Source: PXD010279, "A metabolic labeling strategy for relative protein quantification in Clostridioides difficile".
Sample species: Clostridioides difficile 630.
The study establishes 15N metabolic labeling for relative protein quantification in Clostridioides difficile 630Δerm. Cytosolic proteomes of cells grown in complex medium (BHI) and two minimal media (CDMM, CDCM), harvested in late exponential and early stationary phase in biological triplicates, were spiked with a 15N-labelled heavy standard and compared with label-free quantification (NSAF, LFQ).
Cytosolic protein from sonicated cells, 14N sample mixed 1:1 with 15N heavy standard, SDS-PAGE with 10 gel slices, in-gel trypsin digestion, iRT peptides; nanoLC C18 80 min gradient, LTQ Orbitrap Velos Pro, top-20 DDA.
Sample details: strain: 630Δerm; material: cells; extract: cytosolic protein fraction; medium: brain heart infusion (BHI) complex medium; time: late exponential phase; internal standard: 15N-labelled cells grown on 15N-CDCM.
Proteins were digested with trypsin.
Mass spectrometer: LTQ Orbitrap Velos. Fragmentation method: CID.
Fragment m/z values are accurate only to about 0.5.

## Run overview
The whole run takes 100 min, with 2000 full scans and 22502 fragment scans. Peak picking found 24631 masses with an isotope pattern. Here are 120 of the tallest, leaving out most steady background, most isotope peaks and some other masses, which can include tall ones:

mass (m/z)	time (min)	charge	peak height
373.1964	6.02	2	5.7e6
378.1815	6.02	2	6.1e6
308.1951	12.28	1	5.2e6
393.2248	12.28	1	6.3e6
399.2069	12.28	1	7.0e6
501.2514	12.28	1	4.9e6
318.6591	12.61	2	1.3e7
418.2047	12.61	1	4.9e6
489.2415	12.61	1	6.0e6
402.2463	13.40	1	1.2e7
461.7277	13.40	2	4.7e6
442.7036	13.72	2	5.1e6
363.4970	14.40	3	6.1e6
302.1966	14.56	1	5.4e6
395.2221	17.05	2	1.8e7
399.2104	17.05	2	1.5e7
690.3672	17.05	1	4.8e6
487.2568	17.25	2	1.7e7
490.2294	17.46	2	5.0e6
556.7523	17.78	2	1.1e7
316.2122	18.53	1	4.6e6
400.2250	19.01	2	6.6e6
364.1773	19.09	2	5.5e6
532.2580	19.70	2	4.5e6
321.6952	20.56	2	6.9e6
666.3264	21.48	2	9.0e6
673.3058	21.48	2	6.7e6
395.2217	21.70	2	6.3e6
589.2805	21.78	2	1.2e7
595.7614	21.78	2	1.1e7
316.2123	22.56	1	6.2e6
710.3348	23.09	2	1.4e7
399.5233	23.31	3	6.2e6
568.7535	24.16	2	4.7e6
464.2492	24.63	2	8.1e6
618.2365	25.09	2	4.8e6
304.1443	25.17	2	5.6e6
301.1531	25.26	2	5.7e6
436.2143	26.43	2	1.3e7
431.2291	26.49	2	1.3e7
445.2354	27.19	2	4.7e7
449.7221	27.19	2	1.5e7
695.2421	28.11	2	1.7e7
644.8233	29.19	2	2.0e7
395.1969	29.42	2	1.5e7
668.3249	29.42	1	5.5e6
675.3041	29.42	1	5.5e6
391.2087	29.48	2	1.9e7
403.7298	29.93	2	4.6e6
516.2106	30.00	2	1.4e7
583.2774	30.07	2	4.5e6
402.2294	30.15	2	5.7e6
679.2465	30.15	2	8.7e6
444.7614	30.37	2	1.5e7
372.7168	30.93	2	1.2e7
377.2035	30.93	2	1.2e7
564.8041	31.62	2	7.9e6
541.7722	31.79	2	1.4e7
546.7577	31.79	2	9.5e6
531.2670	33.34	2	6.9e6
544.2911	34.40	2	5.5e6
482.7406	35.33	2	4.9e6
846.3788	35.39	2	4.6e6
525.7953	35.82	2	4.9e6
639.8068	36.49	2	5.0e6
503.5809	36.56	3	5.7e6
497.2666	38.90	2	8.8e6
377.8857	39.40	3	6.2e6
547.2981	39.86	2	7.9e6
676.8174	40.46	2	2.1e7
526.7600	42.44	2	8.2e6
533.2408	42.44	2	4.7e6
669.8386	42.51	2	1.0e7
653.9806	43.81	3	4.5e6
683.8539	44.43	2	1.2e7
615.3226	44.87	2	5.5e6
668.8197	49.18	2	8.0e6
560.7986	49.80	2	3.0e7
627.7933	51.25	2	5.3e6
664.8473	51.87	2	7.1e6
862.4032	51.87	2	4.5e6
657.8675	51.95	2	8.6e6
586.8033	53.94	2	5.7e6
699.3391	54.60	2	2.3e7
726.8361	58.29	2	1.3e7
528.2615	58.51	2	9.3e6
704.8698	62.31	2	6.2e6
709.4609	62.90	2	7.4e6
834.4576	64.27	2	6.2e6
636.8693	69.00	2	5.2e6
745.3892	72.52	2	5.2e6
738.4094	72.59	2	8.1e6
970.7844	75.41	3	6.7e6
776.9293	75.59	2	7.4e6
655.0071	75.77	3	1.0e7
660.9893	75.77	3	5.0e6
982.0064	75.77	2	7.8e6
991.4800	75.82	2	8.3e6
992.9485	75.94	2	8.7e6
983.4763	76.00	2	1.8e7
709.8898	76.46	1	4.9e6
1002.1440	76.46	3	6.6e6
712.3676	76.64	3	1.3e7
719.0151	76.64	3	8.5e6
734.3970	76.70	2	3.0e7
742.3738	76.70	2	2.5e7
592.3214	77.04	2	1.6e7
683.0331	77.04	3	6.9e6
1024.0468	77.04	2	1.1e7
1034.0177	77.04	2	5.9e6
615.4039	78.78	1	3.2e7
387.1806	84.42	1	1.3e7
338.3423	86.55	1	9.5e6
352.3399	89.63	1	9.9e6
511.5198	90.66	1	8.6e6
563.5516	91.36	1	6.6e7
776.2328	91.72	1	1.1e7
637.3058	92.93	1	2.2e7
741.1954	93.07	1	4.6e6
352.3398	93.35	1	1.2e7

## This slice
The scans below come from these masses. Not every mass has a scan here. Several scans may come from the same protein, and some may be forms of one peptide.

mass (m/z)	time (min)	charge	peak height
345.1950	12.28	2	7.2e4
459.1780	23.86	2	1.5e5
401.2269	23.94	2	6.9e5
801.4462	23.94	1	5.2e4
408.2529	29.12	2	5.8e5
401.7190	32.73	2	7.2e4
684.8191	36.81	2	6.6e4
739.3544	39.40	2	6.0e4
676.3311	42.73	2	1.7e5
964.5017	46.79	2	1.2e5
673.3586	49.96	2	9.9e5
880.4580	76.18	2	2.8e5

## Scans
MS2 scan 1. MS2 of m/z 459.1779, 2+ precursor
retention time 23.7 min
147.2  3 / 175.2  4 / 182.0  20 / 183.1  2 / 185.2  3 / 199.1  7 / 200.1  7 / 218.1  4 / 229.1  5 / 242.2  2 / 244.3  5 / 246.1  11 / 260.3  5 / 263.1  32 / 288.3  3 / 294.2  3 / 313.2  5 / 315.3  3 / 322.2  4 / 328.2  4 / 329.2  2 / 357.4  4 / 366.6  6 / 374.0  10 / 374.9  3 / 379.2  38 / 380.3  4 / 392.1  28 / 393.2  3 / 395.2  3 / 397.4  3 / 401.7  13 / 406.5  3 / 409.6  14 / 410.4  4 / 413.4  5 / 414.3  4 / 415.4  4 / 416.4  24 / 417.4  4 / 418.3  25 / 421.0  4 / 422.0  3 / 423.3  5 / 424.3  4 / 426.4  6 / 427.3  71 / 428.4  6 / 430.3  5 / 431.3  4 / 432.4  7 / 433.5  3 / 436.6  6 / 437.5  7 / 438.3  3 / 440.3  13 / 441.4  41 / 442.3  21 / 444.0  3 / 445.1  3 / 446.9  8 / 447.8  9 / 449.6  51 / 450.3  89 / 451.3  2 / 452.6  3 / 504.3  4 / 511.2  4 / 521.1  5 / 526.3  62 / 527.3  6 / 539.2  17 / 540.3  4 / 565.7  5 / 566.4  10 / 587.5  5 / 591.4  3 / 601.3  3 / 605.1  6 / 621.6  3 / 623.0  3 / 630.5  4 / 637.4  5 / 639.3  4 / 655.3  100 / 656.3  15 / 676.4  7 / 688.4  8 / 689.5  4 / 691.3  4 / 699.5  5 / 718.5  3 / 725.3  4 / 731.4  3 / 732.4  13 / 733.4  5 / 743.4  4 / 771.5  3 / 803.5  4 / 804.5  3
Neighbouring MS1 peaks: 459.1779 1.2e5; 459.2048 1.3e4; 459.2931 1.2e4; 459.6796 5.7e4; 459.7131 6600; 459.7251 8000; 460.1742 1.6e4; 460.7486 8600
Assignments: 655.3 y(5), 450.3 p-H2O^2+, 526.3 y(4), 379.2 y(3), 263.1 b(2), 392.1 b(3), 539.2 b(4), 656.3 y(5) isotope, 401.7 y(6)^2+, 527.3 y(4) isotope, 380.3 y(3) isotope, 175.2 y(1), 540.3 b(4) isotope, 322.2 y(2), 393.2 b(3) isotope
Suggested sequence: DM[Oxidation]EFGM[Oxidation]R (prob. 99%)

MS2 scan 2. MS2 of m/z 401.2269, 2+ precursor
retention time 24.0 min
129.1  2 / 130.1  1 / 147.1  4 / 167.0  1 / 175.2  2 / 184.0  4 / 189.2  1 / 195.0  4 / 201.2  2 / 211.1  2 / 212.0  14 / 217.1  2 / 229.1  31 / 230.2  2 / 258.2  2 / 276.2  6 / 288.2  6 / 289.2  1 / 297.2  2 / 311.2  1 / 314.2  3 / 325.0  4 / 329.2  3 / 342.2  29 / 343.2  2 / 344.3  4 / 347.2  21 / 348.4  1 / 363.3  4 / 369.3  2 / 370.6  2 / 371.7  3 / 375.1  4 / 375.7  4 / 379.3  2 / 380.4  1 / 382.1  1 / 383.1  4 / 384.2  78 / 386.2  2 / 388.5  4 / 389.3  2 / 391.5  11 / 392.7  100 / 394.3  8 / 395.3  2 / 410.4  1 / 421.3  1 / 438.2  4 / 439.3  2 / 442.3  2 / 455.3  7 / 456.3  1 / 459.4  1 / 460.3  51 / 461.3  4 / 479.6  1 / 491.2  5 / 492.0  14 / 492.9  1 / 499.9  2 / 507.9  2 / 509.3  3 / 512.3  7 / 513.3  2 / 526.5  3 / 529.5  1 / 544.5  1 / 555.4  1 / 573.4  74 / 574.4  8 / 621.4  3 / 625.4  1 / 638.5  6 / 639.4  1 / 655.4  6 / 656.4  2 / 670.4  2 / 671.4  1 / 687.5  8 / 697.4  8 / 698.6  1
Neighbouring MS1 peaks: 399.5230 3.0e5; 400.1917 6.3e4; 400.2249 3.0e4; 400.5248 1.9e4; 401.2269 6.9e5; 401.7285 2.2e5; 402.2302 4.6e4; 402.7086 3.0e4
Assignments: 392.7 p-H2O^2+, 573.4 y(5), 460.3 y(4), 229.1 b(2), 342.2 b(3), 347.2 y(3), 212.0 b(2)-NH3, 687.5 y(6), 574.4 y(5) isotope, 455.3 b(4), 276.2 y(2), 655.4 b(6), 147.1 y(1), 438.2 b(4)-NH3, 461.3 y(4) isotope, 509.3 b(5)-NH3, 314.2 a(3), 329.2 y(3)-H2O, 526.5 b(5), 670.4 y(6)-NH3, 656.4 b(6) isotope, 258.2 y(2)-H2O, 201.2 a(2), 129.1 y(1)-H2O, 456.3 b(4) isotope, 671.4 y(6)-NH3 isotope
Suggested sequence: NNILAEK (prob. 99%)

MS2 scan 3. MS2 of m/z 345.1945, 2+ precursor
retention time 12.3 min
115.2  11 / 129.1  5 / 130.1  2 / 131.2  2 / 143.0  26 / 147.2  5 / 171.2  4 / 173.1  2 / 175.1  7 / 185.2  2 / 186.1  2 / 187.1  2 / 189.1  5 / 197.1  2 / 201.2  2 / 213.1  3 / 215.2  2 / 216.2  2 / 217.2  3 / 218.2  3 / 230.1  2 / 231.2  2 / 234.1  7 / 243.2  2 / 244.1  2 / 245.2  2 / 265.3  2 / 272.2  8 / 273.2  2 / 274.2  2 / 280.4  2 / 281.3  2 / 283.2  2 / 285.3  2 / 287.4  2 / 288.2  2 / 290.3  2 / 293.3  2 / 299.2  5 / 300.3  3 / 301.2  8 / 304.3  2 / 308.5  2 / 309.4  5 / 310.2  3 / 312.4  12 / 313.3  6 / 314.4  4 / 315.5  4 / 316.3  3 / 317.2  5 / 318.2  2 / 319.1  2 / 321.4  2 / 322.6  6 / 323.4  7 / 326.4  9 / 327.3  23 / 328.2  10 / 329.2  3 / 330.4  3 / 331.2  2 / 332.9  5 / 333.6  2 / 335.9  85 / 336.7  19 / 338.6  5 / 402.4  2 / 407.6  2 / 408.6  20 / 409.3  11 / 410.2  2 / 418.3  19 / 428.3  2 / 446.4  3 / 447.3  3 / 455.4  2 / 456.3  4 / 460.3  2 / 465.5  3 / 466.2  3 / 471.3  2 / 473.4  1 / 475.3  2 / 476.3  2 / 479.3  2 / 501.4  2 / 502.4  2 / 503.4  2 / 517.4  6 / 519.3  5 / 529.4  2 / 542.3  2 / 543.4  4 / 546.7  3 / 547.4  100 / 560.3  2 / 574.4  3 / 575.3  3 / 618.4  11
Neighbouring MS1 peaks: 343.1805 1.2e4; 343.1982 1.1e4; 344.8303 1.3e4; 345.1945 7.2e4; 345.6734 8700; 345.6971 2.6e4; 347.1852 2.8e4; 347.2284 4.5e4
Assignments: 547.4 y(5), 335.9 p-H2O^2+, 143.0 b(2), 418.3 y(4), 618.4 y(6), 115.2 a(2), 272.2 b(3), 234.1 y(2), 147.2 y(1), 456.3 b(5), 543.4 b(6), 217.2 y(2)-NH3, 529.4 y(5)-H2O
Suggested sequence: AAEALSK (prob. 65%)

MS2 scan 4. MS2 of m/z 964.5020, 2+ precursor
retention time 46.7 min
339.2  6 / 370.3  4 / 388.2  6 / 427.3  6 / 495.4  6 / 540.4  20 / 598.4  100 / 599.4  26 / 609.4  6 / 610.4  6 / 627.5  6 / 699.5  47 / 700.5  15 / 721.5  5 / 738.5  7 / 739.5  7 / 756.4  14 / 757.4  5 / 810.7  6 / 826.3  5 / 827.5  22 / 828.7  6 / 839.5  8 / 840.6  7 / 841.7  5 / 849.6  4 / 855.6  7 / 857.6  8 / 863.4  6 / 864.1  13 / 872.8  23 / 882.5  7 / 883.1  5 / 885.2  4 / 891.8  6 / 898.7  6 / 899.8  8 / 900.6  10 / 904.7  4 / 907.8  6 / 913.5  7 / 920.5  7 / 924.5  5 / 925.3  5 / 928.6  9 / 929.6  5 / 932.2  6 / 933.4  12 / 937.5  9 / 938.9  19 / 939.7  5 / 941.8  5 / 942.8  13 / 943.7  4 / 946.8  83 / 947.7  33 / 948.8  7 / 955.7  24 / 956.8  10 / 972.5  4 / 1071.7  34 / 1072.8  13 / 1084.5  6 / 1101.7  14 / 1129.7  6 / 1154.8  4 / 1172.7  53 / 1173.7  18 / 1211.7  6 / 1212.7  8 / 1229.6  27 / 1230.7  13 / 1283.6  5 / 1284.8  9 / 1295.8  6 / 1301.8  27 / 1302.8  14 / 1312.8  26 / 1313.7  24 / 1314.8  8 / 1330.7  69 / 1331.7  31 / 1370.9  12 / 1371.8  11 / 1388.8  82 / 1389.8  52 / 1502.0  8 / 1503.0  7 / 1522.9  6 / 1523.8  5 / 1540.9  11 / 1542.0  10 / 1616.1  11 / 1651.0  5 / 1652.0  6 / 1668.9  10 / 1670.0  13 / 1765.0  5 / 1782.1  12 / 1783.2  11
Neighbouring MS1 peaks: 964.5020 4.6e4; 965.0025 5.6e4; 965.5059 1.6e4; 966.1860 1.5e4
Assignments: 598.4 y(5), 1388.8 y(12), 1330.7 b(12), 1172.7 y(10), 1389.8 y(12) isotope, 699.5 y(6), 1071.7 y(9), 1331.7 b(12) isotope, 1229.6 b(11), 1301.8 y(11), 1312.8 b(12)-H2O, 1313.7 b(12)-H2O isotope, 955.7 p-H2O^2+, 872.8 y(15)^2+, 827.5 y(7), 540.4 b(5), 1173.7 y(10) isotope, 700.5 y(6) isotope, 1302.8 y(11) isotope, 756.4 b(7), 1101.7 b(10), 1072.8 y(9) isotope, 1230.7 b(11) isotope, 1540.9 b(14), 1616.1 y(14), 1542.0 b(14) isotope, 1668.9 b(15), 839.5 b(8)-H2O, 1502.0 y(13), 1212.7 b(11)-NH3, 857.6 b(8), 739.5 b(7)-NH3, 1503.0 y(13) isotope, 738.5 b(7)-H2O, 627.5 b(6), 1084.5 b(10)-NH3, 427.3 b(4), 388.2 y(3), 1522.9 b(14)-H2O, 609.4 b(6)-H2O, 1211.7 b(11)-H2O, 1283.6 y(11)-H2O, 1651.0 b(15)-H2O, 1765.0 b(16)-NH3, 757.4 b(7) isotope, 972.5 b(9), 370.3 y(3)-H2O, 1154.8 y(10)-H2O
Suggested sequence: IAQNLSETDEQTPLQIK (prob. 99%)

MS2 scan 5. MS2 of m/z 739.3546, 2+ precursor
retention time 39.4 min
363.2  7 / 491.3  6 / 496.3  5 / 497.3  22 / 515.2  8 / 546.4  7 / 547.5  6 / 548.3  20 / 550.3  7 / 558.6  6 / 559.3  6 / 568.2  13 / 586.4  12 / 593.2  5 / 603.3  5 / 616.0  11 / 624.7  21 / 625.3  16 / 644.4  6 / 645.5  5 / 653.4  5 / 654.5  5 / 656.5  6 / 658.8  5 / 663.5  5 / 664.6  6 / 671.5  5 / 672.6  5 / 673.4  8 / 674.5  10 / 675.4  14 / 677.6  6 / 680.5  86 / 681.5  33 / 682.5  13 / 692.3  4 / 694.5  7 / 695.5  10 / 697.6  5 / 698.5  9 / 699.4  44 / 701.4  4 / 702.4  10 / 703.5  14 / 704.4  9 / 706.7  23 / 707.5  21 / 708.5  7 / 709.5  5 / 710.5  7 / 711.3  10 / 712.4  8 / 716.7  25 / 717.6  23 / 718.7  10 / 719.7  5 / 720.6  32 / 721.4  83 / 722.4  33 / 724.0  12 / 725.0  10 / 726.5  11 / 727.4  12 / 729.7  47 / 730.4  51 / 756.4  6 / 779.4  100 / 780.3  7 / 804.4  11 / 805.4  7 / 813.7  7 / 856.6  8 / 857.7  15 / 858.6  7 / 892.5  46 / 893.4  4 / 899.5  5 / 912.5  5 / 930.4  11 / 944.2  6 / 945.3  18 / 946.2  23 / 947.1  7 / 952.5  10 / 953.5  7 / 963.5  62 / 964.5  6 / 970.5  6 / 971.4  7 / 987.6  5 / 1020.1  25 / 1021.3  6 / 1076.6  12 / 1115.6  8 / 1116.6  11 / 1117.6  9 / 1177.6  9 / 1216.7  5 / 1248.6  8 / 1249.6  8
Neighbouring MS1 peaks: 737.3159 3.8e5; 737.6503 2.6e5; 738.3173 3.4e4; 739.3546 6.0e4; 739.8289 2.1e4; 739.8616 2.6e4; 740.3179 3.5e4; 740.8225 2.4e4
Assignments: 779.4 y(7), 963.5 y(9), 730.4 p-H2O^2+, 892.5 y(8), 699.4 b(7), 722.4 y(6), 497.3 b(5)-H2O, 548.3 y(5), 1076.6 y(10), 586.4 b(6), 930.4 b(9), 1177.6 y(11), 515.2 b(5), 1115.6 b(11), 363.2 y(3), 780.3 y(7) isotope, 756.4 b(8), 491.3 y(4), 970.5 b(10)-NH3, 964.5 y(9) isotope, 987.6 b(10), 1216.7 b(12), 653.4 y(12)^2+, 912.5 b(9)-H2O, 893.4 y(8) isotope
Suggested sequence: N[Deamidated]GQTLALGC[Propionamide]GQTSR (prob. 98%)

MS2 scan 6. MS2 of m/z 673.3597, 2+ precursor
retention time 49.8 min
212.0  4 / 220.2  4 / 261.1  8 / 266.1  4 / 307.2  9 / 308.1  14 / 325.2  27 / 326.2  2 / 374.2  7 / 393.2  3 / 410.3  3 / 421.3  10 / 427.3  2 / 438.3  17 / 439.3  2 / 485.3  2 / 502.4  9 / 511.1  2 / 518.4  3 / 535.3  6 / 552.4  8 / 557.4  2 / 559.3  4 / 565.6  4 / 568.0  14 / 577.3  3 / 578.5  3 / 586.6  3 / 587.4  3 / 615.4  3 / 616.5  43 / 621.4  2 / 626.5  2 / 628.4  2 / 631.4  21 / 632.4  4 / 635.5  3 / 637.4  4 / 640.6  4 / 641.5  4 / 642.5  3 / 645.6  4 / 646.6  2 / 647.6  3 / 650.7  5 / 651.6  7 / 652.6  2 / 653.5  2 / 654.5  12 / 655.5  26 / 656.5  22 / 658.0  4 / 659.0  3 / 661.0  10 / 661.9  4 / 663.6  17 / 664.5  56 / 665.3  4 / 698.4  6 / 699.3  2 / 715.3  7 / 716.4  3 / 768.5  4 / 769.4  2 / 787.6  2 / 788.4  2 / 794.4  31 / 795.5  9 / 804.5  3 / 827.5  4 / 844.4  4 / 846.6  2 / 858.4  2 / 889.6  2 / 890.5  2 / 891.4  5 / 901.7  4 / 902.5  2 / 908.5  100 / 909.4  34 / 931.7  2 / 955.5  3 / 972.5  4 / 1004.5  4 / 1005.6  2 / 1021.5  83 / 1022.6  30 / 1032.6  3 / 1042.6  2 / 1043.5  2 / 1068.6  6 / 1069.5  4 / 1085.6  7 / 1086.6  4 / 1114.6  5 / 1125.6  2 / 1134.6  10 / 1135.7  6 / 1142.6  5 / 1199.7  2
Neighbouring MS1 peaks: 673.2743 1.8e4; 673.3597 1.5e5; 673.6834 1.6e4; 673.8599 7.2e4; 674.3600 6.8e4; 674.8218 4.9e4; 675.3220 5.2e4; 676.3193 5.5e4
Assignments: 908.5 y(8), 1021.5 y(9), 664.5 p-H2O^2+, 616.5 y(11)^2+, 909.4 y(8) isotope, 794.4 y(7), 1022.6 y(9) isotope, 325.2 b(3), 631.4 y(6), 438.3 b(4), 568.0 y(10)^2+, 308.1 b(3)-NH3, 421.3 b(4)-NH3, 1134.6 y(10), 307.2 b(3)-H2O, 795.5 y(7) isotope, 502.4 y(5), 552.4 b(5), 261.1 y(3), 374.2 y(4), 715.3 b(6), 1085.6 b(9), 1068.6 b(9)-NH3, 698.4 b(6)-NH3, 1135.7 y(10) isotope, 535.3 b(5)-NH3, 1142.6 b(10), 891.4 y(8)-NH3, 1114.6 a(10), 632.4 y(6) isotope, 972.5 b(8), 844.4 b(7), 212.0 b(2), 1069.5 b(9)-NH3 isotope, 1086.6 b(9) isotope, 827.5 b(7)-NH3, 1004.5 y(9)-NH3, 955.5 b(8)-NH3, 410.3 a(4), 716.4 b(6) isotope, 439.3 b(4) isotope, 890.5 y(8)-H2O, 1199.7 b(11), 1005.6 y(9)-NH3 isotope, 699.3 b(6)-NH3 isotope, 485.3 y(5)-NH3, 1125.6 b(10)-NH3
Suggested sequence: NPILNYEQLGGK (prob. 99%)

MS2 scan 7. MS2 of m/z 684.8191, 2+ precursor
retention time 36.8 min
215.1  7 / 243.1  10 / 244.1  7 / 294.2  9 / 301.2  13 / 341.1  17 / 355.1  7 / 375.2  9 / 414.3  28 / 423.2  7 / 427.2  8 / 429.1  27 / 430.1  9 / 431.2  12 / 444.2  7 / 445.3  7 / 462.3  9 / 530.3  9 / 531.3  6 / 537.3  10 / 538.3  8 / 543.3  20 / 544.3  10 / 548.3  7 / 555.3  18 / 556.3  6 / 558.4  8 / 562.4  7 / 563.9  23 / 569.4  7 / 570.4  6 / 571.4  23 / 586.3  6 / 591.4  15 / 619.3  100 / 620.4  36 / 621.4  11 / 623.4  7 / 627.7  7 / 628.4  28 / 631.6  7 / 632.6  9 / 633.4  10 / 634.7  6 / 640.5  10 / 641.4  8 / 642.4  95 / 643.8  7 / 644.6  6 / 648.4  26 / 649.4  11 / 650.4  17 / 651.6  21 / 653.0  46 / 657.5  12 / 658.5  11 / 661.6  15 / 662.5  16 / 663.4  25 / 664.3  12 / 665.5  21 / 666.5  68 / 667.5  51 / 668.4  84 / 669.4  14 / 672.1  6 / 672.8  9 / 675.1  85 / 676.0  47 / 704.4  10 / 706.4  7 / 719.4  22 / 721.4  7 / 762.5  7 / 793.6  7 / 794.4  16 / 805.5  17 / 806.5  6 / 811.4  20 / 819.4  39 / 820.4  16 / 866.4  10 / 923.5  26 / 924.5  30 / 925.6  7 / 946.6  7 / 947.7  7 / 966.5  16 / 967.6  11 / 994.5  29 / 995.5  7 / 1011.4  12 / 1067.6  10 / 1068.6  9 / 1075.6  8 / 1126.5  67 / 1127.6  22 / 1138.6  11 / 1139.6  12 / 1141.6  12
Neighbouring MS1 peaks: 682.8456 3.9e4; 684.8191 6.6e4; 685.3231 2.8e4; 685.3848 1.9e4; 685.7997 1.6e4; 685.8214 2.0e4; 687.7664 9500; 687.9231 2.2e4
Assignments: 668.4 b(6)-H2O, 1126.5 y(9), 924.5 y(7), 628.4 y(10)^2+, 563.9 y(9)^2+, 1127.6 y(9) isotope, 811.4 y(6), 669.4 b(6)-H2O isotope, 1011.4 y(8), 243.1 b(2), 294.2 y(2), 558.4 b(5), 427.2 b(4)-H2O, 1075.6 b(9), 925.6 y(7) isotope, 215.1 a(2), 423.2 y(3), 946.6 b(8), 586.3 y(4)
Suggested sequence: IEDSLQPYEM[Oxidation]K (prob. 80%); or IEN[Deamidated]SLQPYEM[Oxidation]K (prob. 5%)

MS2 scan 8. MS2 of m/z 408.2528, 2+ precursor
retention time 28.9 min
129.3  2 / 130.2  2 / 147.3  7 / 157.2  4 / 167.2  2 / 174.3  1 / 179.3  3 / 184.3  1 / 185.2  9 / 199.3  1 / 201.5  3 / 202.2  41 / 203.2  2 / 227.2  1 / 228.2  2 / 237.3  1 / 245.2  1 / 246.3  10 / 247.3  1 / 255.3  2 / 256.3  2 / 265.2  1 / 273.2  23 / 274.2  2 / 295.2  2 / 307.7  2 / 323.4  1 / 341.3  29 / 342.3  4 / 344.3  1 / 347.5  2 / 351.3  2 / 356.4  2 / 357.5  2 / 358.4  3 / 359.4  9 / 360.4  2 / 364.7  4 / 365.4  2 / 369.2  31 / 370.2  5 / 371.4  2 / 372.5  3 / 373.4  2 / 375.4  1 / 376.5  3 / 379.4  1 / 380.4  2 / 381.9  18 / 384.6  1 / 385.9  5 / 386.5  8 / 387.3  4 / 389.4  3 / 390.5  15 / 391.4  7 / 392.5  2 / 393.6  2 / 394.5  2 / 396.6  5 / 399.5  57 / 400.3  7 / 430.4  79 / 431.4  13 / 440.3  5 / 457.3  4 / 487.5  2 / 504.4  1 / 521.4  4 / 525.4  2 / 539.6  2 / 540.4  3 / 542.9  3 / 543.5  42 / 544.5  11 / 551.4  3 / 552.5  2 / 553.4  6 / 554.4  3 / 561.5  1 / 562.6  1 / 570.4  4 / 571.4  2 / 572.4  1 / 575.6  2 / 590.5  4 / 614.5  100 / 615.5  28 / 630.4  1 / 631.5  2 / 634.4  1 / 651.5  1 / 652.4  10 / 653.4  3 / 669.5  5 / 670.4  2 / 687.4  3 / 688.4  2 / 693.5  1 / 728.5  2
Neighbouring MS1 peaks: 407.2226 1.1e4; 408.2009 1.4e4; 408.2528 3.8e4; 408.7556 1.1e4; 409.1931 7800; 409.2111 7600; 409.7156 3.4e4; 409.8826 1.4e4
Assignments: 614.5 y(6), 430.4 y(4), 399.5 p-H2O^2+, 543.5 y(5), 202.2 b(2), 341.3 y(3)-H2O, 615.5 y(6) isotope, 273.2 b(3), 431.4 y(4) isotope, 544.5 y(5) isotope, 652.4 b(7)-NH3, 246.3 y(2), 359.4 y(3), 185.2 b(2)-NH3, 147.3 y(1), 553.4 b(6)-NH3, 669.5 b(7), 440.3 b(5)-NH3, 570.4 b(6), 457.3 b(5), 653.4 b(7)-NH3 isotope, 554.4 b(6)-NH3 isotope, 670.4 b(7) isotope, 360.4 y(3) isotope, 571.4 b(6) isotope
Suggested sequence: SNAIAIVK (prob. 99%)

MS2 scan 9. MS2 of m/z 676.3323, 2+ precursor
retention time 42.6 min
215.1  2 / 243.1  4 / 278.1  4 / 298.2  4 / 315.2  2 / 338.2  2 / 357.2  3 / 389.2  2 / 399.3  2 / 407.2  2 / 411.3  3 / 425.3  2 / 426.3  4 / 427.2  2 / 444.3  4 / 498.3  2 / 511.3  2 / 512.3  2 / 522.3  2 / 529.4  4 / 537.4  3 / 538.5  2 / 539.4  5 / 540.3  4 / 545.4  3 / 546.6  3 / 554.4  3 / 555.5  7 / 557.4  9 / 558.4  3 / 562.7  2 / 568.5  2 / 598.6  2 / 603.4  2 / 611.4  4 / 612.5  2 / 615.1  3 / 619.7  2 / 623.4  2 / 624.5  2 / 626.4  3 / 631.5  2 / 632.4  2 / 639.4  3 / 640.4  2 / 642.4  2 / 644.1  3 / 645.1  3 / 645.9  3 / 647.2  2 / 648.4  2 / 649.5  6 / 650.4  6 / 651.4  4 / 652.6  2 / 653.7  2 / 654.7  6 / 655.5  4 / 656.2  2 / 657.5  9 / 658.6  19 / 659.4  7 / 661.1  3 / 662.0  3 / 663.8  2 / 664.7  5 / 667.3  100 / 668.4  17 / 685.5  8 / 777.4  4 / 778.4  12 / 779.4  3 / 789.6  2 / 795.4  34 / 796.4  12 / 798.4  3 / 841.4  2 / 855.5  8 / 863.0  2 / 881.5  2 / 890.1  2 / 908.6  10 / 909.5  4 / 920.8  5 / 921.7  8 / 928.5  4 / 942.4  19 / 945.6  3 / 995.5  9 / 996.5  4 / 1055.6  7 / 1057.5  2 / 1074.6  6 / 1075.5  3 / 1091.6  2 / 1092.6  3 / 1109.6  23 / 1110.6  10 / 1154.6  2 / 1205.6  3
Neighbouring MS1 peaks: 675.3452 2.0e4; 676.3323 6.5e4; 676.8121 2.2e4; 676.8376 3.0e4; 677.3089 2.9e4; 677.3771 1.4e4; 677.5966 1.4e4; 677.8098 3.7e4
Assignments: 795.4 y(6), 1109.6 y(9), 778.4 y(6)-NH3, 796.4 y(6) isotope, 1110.6 y(9) isotope, 908.6 y(7), 557.4 b(5), 657.5 a(6), 995.5 y(8), 685.5 b(6), 1074.6 b(9), 539.4 b(5)-H2O, 243.1 b(2), 928.5 b(8)-NH3, 444.3 b(4), 529.4 a(5), 996.5 y(8) isotope, 426.3 b(4)-H2O, 909.5 y(7) isotope, 777.4 y(6)-H2O, 278.1 y(2), 779.4 y(6)-NH3 isotope, 1205.6 b(10), 1075.5 b(9) isotope, 1092.6 y(9)-NH3, 357.2 b(3), 558.4 b(5) isotope, 945.6 b(8), 215.1 a(2), 407.2 y(3), 1057.5 b(9)-NH3, 1091.6 y(9)-H2O
Suggested sequence: IENSLQPYEMK (prob. 99%)

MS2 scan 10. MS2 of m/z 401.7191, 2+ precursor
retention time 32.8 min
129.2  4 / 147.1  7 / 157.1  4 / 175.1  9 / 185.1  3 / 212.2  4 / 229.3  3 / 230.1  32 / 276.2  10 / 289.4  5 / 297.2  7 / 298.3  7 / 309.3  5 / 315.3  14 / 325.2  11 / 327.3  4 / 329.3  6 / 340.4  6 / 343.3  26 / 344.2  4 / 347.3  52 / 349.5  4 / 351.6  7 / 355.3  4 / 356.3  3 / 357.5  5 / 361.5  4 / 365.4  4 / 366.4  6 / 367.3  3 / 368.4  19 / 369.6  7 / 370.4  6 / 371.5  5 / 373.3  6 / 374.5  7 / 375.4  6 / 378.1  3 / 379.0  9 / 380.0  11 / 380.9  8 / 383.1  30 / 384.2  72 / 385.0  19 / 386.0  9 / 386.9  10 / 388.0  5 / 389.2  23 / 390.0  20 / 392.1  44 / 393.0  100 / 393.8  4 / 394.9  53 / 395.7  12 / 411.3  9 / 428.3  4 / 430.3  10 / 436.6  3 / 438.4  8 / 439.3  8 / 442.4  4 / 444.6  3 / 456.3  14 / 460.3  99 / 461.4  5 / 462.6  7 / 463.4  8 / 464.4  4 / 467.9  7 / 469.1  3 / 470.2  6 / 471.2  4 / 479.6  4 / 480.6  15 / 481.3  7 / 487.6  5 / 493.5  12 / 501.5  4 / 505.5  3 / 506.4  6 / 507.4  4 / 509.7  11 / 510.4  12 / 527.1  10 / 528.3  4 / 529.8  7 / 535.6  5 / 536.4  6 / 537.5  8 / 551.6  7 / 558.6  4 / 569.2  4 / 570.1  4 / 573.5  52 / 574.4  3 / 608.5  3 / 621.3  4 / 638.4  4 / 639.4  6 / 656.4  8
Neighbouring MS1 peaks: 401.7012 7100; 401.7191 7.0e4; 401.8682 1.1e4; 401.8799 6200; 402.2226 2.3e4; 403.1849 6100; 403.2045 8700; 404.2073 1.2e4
Compared with scan 2, this peptide measures about 0.98 Da heavier. Recurring here: that scan's y(2), y(3), y(4) and y(5).
Assignments: 393.0 p-H2O^2+, 460.3 y(4), 573.5 y(5), 347.3 y(3), 230.1 b(2), 343.3 b(3), 315.3 a(3), 456.3 b(4), 510.4 b(5)-NH3, 325.2 b(3)-H2O, 276.2 y(2), 439.3 b(4)-NH3, 656.4 b(6), 329.3 y(3)-H2O, 639.4 b(6)-NH3, 461.4 y(4) isotope, 212.2 b(2)-H2O, 129.2 y(1)-H2O, 574.4 y(5) isotope
Suggested sequence: NN[Deamidated]ILAEK (prob. 50%); or N[Deamidated]NILAEK (prob. 50%)

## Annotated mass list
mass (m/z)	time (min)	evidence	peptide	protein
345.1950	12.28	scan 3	AAEALSK (uncertain)	P-type Ca(2+) transporter (Q186J2), if the peptide is right
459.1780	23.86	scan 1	DM[Oxidation]EFGM[Oxidation]R	purH
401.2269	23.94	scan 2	NNILAEK	purH
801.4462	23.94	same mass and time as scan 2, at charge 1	NNILAEK	purH
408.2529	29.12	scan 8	SNAIAIVK	purH
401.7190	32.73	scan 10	NN[Deamidated]ILAEK (site uncertain)	purH
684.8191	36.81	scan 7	IEDSLQPYEM[Oxidation]K (uncertain)	-
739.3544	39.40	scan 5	N[Deamidated]GQTLALGC[Propionamide]GQTSR	purH
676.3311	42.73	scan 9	IENSLQPYEMK	purH
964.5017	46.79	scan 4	IAQNLSETDEQTPLQIK	P-type Ca(2+) transporter (Q186J2)
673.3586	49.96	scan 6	NPILNYEQLGGK	purH
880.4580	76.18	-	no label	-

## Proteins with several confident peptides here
- Scans 1, 2, 5, 6, 8, 9 and 10: 6 peptides of Bifunctional purine biosynthesis protein PurH (purH, Q18CW0). These scans cover residues 230-241, 355-365, 377-383, 399-405 and 412-433 of its 510 residues.